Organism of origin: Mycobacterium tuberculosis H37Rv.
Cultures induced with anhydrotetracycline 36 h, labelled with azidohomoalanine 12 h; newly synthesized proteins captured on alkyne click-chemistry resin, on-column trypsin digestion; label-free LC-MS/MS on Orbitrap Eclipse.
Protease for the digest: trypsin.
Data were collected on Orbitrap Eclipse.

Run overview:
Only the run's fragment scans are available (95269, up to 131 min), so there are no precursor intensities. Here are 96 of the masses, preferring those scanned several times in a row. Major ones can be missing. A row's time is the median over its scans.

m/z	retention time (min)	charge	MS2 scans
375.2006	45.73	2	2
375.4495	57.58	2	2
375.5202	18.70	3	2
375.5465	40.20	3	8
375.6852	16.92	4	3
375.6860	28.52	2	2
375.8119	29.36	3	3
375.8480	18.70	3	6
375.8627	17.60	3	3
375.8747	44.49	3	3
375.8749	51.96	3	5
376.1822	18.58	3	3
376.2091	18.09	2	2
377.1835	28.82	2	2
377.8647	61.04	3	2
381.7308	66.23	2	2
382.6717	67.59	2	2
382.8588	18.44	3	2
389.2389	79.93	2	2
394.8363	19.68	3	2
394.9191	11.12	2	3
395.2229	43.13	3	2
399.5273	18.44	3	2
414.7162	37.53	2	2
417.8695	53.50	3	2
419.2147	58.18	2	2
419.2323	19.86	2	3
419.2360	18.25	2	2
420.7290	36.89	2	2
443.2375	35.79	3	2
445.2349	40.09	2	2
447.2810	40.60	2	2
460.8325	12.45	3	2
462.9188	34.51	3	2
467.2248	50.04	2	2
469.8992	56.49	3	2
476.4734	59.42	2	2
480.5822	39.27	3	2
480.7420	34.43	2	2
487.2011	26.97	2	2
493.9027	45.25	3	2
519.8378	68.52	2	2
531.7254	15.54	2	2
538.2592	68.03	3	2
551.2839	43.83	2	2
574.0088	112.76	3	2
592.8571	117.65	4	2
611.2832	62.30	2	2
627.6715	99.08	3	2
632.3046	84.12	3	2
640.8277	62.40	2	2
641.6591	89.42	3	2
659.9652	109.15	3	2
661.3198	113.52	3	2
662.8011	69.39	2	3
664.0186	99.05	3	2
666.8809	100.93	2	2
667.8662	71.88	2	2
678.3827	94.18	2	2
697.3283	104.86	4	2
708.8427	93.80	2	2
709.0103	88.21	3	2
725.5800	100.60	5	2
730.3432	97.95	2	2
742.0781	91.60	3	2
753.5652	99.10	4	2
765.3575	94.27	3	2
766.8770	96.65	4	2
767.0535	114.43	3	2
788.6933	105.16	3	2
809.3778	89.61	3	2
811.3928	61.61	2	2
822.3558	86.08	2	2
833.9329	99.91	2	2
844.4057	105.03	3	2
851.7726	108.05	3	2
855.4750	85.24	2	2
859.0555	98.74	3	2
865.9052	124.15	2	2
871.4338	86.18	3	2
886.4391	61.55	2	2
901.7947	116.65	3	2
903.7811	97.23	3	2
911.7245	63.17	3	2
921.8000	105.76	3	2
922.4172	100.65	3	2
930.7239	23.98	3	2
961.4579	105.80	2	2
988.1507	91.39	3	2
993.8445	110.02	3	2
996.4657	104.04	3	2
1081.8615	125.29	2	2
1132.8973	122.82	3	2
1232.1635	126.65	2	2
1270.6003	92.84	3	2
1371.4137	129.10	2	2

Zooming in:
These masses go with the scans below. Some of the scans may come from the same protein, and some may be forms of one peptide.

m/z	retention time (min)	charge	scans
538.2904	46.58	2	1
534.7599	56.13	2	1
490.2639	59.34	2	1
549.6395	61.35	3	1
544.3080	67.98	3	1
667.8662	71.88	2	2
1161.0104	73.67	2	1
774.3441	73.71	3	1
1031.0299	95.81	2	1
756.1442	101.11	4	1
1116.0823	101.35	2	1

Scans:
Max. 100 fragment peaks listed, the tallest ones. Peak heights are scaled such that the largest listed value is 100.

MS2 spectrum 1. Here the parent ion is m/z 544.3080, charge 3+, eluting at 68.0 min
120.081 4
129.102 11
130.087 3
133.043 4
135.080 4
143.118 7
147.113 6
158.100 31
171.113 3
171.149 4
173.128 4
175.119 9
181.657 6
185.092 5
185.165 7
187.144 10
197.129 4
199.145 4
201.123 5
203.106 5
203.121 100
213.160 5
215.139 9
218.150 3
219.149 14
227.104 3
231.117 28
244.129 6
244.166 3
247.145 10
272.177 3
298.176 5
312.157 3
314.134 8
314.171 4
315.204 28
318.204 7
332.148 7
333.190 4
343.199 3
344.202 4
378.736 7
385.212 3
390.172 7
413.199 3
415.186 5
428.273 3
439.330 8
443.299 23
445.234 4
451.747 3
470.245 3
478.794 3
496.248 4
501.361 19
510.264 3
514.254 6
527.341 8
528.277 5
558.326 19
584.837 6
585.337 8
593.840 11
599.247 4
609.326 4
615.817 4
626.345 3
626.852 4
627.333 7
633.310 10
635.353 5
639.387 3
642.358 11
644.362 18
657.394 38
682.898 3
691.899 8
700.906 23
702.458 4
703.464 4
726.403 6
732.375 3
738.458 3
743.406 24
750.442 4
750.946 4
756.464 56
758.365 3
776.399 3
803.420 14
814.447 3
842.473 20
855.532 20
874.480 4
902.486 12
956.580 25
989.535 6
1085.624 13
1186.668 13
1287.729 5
Fragment assignments: y1 +K 147.113, y2 +A 218.150, y3 +P 315.204, y4 +K 443.299, y5 +D 558.326, y6 +V 657.394, y7 +V 756.464, y7++ 378.736, y8 +V 855.532, y8++ 428.273, y9 +T 956.580, y9++ 478.794, y10 +E 1085.624, y11 +T 1186.668, y11++ 593.840, y12 +T 1287.729, y12++ 644.362, y13++ +L 700.906, y14++ +V 750.442, b2 +MV 231.117, b3 +L 344.202, y1-H2O 129.102, y1-NH3 130.087, y2-NH3 201.123, y3-NH3 298.176, y6-H2O 639.387, y7-H2O 738.458, y11-H2O++ 584.837, y12-H2O++ 635.353, y13-H2O++ 691.899, a2 203.121, internal-VV-CO 171.149, internal-VL-CO 185.165, internal-LT-CO 187.144, internal-LT-H2O 197.129, internal-VV 199.145, internal-VL 213.160, internal-LT 215.139, internal-DK 244.129, internal-TTE-H2O 314.134, internal-VVD 314.171, internal-TTE 332.148, internal-VDK 343.199, internal-LTTE 445.234, y11-H2O++ iso1 585.337, y14++ iso1 750.946
Putative peptide: MVLTTETVVVDKPAK
Confidence: confident, 99%
Probable co-eluting peptide: GLC(+57.02)AGGDVVAVYHSAR [z=3] - b2 171.113, y1 175.119, y3 333.190, y4 470.245, y5 633.310, y7 803.420, y8 902.486

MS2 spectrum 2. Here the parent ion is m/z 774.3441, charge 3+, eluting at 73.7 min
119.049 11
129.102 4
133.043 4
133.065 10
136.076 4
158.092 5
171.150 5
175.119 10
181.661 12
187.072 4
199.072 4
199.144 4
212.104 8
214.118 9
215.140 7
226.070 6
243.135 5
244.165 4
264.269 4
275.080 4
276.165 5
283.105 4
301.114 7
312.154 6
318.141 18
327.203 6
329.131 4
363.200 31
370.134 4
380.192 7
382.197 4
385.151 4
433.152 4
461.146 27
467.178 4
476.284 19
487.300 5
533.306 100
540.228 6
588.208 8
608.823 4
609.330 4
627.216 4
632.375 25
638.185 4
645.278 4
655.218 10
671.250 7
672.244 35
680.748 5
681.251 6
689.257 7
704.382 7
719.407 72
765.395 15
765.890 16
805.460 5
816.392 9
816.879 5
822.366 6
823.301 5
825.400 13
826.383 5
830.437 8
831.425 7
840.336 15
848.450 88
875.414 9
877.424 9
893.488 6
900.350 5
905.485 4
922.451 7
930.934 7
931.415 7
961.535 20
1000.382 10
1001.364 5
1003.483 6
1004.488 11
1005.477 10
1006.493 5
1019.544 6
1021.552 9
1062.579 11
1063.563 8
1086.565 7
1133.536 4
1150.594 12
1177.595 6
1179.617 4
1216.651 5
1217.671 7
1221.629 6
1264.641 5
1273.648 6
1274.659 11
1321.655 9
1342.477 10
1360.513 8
Fragment assignments: y1 +R 175.119, y2 +T 276.165, y3 +S 363.200, y4 +L 476.284, y5 +G 533.306, y6 +V 632.375, y7 +S 719.407, y8 +E 848.450, y9 +L 961.535, y10 +T 1062.579, y11 +D 1177.595, y12 +S 1264.641, y13 +G 1321.655, y16++ +PAC(+57.02) 825.400, y18++ +PN 930.934, b2 +AD 187.072, b3 +N 301.114, b4 +C(+57.02) 461.146, b6 +PN 672.244, b8 +PA 840.336, b13 1360.513, y1-NH3 158.092, y8-H2O 830.437, y8-NH3 831.425, y16-H2O++ 816.392, y16-NH3++ 816.879, b3-H2O 283.105, b6-NH3 655.218, b8-NH3 823.301, b13-H2O 1342.477, a4 433.152, internal-PN 212.104, internal-TL 215.140, internal-LE 243.135, internal-NC(+57.02) 275.080, internal-PAC(+57.02) 329.131, internal-PNPA 380.192, internal-PNPAC(+57.02) 540.228, internal-PAC(+57.02)GSD 588.208, immonium C(cam) 133.043
Putative peptide: ADNC(+57.02)PNPAC(+57.02)GSDTLESVGLSTR
Confidence: confident, 99%

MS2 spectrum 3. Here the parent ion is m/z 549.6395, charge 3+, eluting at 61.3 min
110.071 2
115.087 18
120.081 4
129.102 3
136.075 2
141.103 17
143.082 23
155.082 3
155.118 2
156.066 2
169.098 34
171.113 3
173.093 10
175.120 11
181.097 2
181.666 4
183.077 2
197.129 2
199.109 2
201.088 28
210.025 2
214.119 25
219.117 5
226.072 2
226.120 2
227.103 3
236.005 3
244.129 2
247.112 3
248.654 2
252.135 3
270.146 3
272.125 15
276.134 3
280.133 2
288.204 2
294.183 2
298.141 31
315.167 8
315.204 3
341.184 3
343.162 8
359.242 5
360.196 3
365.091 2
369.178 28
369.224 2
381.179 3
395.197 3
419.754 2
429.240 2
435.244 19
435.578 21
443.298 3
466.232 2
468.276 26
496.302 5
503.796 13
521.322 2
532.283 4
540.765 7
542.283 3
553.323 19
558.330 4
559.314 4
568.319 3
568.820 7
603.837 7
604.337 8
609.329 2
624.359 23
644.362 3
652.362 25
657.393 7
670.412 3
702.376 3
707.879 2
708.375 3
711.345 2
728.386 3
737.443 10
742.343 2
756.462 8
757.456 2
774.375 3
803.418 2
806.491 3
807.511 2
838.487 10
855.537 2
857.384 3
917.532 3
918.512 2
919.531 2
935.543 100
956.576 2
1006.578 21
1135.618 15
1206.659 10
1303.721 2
Relative to scan 1, the neutral mass is about 15.99 Da heavier. Shared peaks include that scan's y3, y4, y5, y6, y7, y8, y9 and y12++. Shifted by that mass: scan 1's b2 to 247.112, b3 to 360.196.
Fragment assignments: y3 +PAK 315.204, y4 +K 443.298, y5 +D 558.330, y6 +V 657.393, y7 +V 756.462, y8 +V 855.537, y9 +T 956.576, y12++ +TTE 644.362, b2 +M(+15.99)V 247.112, b3 +L 360.196, y1-H2O 129.102, y8-NH3++ 419.754, b7-CH4SO 728.386, b7-H2O 774.375, a2 219.117
Putative peptide: M(+15.99)VLTTETVVVDKPAK
Confidence: fairly confident, 90%
Probable co-eluting peptide: AAAEPAEAPTLAGHALR [z=3] - b2 143.082, y1 175.120, b3 214.119, y2 288.204, b4 343.162, y3 359.242, y4 496.302, y5 553.323, y6 624.359, y7 737.443, y8 838.487, y9 935.543, y10 1006.578, y11 1135.618, y12 1206.659, y13 1303.721

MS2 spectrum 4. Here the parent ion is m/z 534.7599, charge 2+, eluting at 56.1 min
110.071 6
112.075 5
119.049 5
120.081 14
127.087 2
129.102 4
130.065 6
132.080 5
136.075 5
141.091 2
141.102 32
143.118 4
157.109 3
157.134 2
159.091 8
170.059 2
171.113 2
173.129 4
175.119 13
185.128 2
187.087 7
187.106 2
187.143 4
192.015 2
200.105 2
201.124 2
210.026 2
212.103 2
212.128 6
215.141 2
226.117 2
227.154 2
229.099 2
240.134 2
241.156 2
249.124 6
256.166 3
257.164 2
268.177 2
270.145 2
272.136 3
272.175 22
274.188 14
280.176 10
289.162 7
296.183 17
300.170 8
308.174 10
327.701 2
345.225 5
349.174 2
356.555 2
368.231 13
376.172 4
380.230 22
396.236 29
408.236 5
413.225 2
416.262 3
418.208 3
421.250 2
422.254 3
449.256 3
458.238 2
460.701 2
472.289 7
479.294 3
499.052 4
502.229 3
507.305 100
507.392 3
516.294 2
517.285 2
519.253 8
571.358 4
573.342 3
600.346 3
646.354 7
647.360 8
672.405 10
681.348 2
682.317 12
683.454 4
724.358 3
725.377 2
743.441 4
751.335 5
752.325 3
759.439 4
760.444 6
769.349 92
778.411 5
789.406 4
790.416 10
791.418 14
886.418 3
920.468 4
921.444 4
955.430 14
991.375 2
Fragment assignments: y1 +R 175.119, y2 +N 289.162, y3 +E 418.208, y4 +T 519.253, y5 +Y 682.317, y6 +S 769.349, y7 +W 955.430, b2 +LW 300.170, y1-H2O 157.109, y2-NH3 272.136, y4-NH3 502.229, y6-H2O 751.335, y6-NH3 752.325, y6-H2O++ 376.172, a2 272.175, immonium Y 136.075, immonium W 159.091
Putative peptide: LWSYTENR
Confidence: confident, 99%

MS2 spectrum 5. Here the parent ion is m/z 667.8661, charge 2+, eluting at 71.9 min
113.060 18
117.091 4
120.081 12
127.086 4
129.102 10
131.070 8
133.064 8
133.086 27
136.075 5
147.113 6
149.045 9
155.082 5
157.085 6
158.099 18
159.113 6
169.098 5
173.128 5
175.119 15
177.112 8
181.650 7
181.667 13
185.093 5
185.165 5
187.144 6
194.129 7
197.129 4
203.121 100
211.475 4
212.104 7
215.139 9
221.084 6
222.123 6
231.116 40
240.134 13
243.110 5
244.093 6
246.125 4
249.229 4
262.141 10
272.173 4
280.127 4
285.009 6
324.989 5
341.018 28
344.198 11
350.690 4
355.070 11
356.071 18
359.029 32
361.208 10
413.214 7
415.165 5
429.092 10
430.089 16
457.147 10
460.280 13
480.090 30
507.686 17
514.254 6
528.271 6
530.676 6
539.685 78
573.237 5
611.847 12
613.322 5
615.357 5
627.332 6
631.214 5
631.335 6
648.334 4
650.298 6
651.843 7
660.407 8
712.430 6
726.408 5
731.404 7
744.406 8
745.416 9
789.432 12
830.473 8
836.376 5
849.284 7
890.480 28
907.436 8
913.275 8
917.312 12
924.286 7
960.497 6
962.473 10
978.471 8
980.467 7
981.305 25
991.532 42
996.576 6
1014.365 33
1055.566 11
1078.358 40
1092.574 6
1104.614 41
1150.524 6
Compared with scan 1, the neutral mass is about 296.18 Da lighter. Shared peaks include that scan's b2, b3 and y1. Moved by the same mass: that scan's y5 to 262.141 (y2 here), y6 to 361.208 (y3 here), y7 to 460.280 (y4 here), y10 to 789.432 (y7 here), y11 to 890.480 (y8 here).
Fragment assignments: y1 +K 147.113, y2 +D 262.141, y3 +V 361.208, y4 +V 460.280, y7 +ETV 789.432, y8 +T 890.480, y9 +T 991.532, y10 +L 1104.614, b2 +MV 231.116, b3 +L 344.198, y1-H2O 129.102, b10-H2O 1055.566, a2 203.121
Putative peptide: MVLTTETVVVDK
Confidence: confident, 99%

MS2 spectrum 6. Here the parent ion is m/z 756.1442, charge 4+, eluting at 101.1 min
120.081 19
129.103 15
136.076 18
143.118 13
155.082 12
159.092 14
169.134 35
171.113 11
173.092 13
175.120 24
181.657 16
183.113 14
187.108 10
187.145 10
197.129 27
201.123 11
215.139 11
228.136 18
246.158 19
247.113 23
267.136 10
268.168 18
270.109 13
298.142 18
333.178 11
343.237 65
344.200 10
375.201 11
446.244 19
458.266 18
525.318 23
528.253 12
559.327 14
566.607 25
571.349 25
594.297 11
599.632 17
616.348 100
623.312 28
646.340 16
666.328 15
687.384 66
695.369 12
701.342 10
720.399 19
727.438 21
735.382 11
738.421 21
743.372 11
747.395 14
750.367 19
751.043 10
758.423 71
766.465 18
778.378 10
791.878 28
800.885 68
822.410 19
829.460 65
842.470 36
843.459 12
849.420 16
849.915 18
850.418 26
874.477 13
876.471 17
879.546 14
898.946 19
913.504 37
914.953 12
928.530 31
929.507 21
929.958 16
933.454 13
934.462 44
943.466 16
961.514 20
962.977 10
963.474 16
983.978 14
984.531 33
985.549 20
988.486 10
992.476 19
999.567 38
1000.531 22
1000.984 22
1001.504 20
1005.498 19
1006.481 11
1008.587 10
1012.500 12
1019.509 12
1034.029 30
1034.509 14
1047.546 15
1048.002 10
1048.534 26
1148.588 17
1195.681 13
Fragment assignments: y3 +PVK 343.237, y4 +D 458.266, y5 +I 571.349, y7 +GV 727.438, y8 +D 842.470, y9 +A 913.504, y10 +A 984.531, b2 +VS 187.108, b10 961.514, b14++ 695.369, b19++ 962.977, b20++ +L 1019.509, y1-H2O 129.103, b3-H2O 298.142, immonium Y 136.076, b19++ iso1 963.474
Putative peptide: VSELPAGHGLNVNTLSYGDLAADGVIDPVK
Confidence: fairly confident, 90%
Probable co-eluting peptide: AGVPVFAPHPGASPESGPGDPVAVAAAGLAEAR [z=4] - y1 175.120, b3 228.136, y2 246.158, y3 375.201, y6 616.348, y7 687.384, y8 758.423, y9 829.460, b9 876.471, y10 928.530, y11 999.567, y13 1195.681

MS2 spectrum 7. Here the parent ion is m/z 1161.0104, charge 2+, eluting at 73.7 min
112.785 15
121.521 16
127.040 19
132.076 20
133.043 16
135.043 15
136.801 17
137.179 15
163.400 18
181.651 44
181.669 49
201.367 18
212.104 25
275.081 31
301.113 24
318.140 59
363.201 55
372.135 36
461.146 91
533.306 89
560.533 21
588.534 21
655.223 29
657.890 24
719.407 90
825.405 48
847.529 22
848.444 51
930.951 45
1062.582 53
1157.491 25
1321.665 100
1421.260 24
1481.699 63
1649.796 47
Same neutral mass as scan 2, at another charge and at about the same time. Shared peaks include scan 2's y3, y5, y7, y8, y10, y13, y16++ and y18++.
Fragment assignments: y3 +STR 363.201, y5 +GL 533.306, y7 +SV 719.407, y8 +E 848.444, y10 +TL 1062.582, y13 +GSD 1321.665, y14 +C(+57.02) 1481.699, y16 +PA 1649.796, y16++ 825.405, y18++ +PN 930.951, b3 +ADN 301.113, b4 +C(+57.02) 461.146, b6-NH3 655.223, internal-PN 212.104, internal-NC(+57.02) 275.081, internal-NC(+57.02)P 372.135, immonium C(cam) 133.043
Putative peptide: ADNC(+57.02)PNPAC(+57.02)GSDTLESVGLSTR
Confidence: fairly confident, 90%

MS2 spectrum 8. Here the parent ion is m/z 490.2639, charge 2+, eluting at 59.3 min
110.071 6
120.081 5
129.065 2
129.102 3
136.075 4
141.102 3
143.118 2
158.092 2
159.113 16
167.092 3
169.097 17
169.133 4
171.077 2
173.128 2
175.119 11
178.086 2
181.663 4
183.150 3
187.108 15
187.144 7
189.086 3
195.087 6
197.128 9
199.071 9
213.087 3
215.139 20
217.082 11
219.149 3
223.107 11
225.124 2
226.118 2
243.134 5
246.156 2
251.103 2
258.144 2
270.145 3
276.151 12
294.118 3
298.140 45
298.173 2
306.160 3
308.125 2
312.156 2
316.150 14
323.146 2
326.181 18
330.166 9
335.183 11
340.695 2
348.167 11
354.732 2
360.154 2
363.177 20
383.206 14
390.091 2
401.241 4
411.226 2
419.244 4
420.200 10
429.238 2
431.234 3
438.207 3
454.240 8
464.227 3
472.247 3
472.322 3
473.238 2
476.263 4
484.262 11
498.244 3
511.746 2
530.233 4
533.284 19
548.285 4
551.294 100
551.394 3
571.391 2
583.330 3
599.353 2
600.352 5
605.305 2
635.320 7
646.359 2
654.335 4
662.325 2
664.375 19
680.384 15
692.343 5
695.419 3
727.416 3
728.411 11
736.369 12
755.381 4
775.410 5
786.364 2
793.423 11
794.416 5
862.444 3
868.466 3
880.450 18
Fragment assignments: y3 +HGL 326.181, y4 +G 383.206, y5 +A 454.240, y6 +P 551.294, y6++ 276.151, y7 +L 664.375, y8 +E 793.423, y9 +S 880.450, b2 +VS 187.108, b3 +E 316.150, b4 +L 429.238, b7 +PAG 654.335, y8-H2O 775.410, y9-H2O 862.444, b2-H2O 169.097, b3-H2O 298.140, b4-H2O 411.226, a2 159.113, a4 401.241, internal-AG 129.065, internal-GH-CO 167.092, internal-SE-CO 189.086, internal-GH 195.087, internal-SE-H2O 199.071, internal-EL-CO 215.139, internal-SE 217.082, internal-EL-H2O 225.124, internal-PAG 226.118, internal-EL 243.134, internal-SEL-H2O 312.156, internal-AGHG 323.146, internal-SEL 330.166, internal-PAGH 363.177, internal-PAGHG 420.200, immonium H 110.071
Putative peptide: VSELPAGHGL
Confidence: confident, 99%

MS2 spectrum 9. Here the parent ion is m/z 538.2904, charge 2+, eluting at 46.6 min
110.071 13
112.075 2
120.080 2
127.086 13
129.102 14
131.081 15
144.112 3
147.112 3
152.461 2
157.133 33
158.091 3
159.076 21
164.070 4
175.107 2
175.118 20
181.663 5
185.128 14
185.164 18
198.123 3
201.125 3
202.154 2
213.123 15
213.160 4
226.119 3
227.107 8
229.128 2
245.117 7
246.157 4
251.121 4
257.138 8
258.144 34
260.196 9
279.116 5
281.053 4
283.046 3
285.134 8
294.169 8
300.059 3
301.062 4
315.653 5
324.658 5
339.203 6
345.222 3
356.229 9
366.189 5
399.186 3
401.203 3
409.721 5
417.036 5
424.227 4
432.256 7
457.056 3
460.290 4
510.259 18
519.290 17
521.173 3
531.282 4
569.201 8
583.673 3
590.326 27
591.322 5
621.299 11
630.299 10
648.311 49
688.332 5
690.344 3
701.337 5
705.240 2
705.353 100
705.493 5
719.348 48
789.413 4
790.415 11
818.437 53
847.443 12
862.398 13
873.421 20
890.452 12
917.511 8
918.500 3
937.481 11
Fragment assignments: y1 +R 175.118, y2 +A 246.157, y3 +V 345.222, y4 +S 432.256, y5 +S 519.290, y6 +A 590.326, y7 +N(+0.98) 705.353, y8 +L 818.437, y8++ 409.721, y9 +V 917.511, b2 +SA 159.076, b3 +V 258.144, y1-NH3 158.091, y2-NH3 229.128, y7-NH3 688.332, y8-NH3++ 401.203, a2 131.081
Putative peptide: SAVLN(+0.98)ASSVAR
Confidence: confident, 99%

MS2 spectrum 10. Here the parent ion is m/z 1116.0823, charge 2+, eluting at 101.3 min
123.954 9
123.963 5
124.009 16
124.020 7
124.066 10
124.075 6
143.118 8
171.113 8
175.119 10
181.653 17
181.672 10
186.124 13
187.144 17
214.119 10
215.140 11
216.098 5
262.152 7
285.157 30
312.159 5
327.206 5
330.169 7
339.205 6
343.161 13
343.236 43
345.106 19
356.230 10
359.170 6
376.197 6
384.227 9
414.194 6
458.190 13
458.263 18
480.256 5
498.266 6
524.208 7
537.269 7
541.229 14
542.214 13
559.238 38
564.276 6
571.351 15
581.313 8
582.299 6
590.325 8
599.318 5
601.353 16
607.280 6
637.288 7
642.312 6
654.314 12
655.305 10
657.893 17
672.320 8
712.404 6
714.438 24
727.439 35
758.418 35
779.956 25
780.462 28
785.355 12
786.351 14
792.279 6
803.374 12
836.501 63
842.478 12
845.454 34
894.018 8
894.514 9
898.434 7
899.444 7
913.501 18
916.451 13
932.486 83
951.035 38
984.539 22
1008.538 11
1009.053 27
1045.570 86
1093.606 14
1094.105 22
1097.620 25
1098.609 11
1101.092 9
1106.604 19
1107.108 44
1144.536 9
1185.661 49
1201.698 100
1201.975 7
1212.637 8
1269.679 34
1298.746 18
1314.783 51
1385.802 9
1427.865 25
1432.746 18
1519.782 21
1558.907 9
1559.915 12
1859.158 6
Relative to scan 6, this peptide measures about 790.40 Da lighter. Shared peaks include that scan's y3, y4, y5, y7, y8, y9 and y10. Moved by the same mass: that scan's b10 to 171.113 (b2 here).
Fragment assignments: y3 +PVK 343.236, y4 +D 458.263, y5 +I 571.351, y7 +GV 727.439, y8 +D 842.478, y9 +A 913.501, y10 +A 984.539, y11 +L 1097.620, y12 +D 1212.637, y13 +G 1269.679, y14 +Y 1432.746, y15 +S 1519.782, b2 +GL 171.113, b3 +N 285.157, b4 +V 384.227, b5 +N 498.266, b6 +T 599.318, b7 +L 712.404, b5-H2O 480.256, b6-H2O 581.313, b6-NH3 582.299, a2 143.118, a4 356.230, internal-DPV 312.159, internal-LNV 327.206, internal-ADGV 343.161
Putative peptide: GLNVNTLSYGDLAADGVIDPVK
Confidence: confident, 99%

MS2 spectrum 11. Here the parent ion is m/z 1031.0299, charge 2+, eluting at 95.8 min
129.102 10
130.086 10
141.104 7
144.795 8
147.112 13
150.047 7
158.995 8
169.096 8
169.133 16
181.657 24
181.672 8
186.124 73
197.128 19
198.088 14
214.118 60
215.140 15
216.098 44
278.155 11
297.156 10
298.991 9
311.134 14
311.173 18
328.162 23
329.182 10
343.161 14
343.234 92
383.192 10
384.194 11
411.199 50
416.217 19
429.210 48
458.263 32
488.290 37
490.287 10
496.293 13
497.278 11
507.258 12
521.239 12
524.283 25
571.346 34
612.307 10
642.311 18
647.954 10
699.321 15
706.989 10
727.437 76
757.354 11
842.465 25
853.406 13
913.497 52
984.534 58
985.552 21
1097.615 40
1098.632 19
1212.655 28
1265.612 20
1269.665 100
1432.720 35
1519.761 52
Relative to scan 10, the neutral mass is about 170.10 Da lighter. The peaks in common include scan 10's y8, y9, y10, y11, y12, y13, y14 and y15. Shifted by that mass: that scan's b4 to 214.118 (b2 here), b5 to 328.162 (b3 here), b6 to 429.210 (b4 here).
Fragment assignments: y1 +K 147.112, y3 +PV 343.234, y4 +D 458.263, y5 +I 571.346, y7 +GV 727.437, y8 +D 842.465, y9 +A 913.497, y10 +A 984.534, y11 +L 1097.615, y12 +D 1212.655, y13 +G 1269.665, y14 +Y 1432.720, y15 +S 1519.761, b2 +NV 214.118, b3 +N 328.162, b4 +T 429.210, y1-H2O 129.102, y1-NH3 130.086, b3-NH3 311.134, b4-H2O 411.199, b5-H2O 524.283, b6-NH3 612.307, a2 186.124, internal-PV-CO 169.133, internal-PV 197.128, internal-NT-H2O 198.088, internal-TL 215.140, internal-NT 216.098, internal-NTL-H2O 311.173, internal-NTL 329.182, internal-ADGV 343.161, internal-NTLS 416.217
Putative peptide: NVNTLSYGDLAADGVIDPVK
Confidence: confident, 99%

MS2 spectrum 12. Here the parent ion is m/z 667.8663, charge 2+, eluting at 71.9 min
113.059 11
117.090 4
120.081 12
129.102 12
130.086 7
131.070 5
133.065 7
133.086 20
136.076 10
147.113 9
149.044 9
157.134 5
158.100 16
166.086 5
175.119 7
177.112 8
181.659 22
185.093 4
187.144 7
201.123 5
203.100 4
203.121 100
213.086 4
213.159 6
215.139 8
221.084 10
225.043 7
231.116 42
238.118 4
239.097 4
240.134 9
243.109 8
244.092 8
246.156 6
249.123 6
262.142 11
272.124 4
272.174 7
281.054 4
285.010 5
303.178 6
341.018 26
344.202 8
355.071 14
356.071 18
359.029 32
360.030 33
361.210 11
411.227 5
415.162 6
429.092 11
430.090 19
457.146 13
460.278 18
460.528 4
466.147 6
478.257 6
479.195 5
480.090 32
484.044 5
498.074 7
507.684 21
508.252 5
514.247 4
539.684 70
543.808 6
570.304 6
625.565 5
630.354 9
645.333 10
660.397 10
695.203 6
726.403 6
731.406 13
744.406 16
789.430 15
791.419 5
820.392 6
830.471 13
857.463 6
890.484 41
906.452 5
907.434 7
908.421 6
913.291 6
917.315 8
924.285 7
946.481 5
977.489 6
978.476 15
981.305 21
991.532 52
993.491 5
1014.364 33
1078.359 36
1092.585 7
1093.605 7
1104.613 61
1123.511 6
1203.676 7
Same precursor as scan 5 and at about the same time. Recurring here: scan 5's y1, y2, y3, y4, y7, y8, y9 and y10.
Fragment assignments: y1 +K 147.113, y2 +D 262.142, y3 +V 361.210, y4 +V 460.278, y6 +TV 660.397, y7 +E 789.430, y8 +T 890.484, y9 +T 991.532, y10 +L 1104.613, y11 +V 1203.676, b2 +MV 231.116, b3 +L 344.202, y1-H2O 129.102, y1-NH3 130.086, y10-H2O++ 543.808, a2 203.121
Putative peptide: MVLTTETVVVDK
Confidence: confident, 99%

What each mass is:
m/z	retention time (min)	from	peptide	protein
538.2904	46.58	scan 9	SAVLN(+0.98)ASSVAR	groEL1
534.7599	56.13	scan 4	LWSYTENR	Conserved protein (O06145)
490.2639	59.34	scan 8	VSELPAGHGL	groEL1
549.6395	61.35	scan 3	M(+15.99)VLTTETVVVDKPAK	groEL1
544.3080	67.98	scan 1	MVLTTETVVVDKPAK	groEL1
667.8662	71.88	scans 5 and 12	MVLTTETVVVDK	groEL1
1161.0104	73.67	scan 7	ADNC(+57.02)PNPAC(+57.02)GSDTLESVGLSTR	Conserved protein (O06145)
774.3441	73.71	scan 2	ADNC(+57.02)PNPAC(+57.02)GSDTLESVGLSTR	Conserved protein (O06145)
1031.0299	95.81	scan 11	NVNTLSYGDLAADGVIDPVK	groEL1
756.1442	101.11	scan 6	VSELPAGHGLNVNTLSYGDLAADGVIDPVK	groEL1
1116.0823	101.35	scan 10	GLNVNTLSYGDLAADGVIDPVK	groEL1

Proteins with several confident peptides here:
- Scans 1, 3, 5, 6, 8, 9, 10, 11 and 12: 7 peptides of Chaperonin GroEL 1 (groEL1, P9WPE9). These scans cover residues 469-498 and 502-527 of its 539 residues.
- Scans 2, 4 and 7: 2 peptides of Conserved protein (Rv1628c, O06145). These scans cover residues 42-63 and 66-73 of its 163 residues.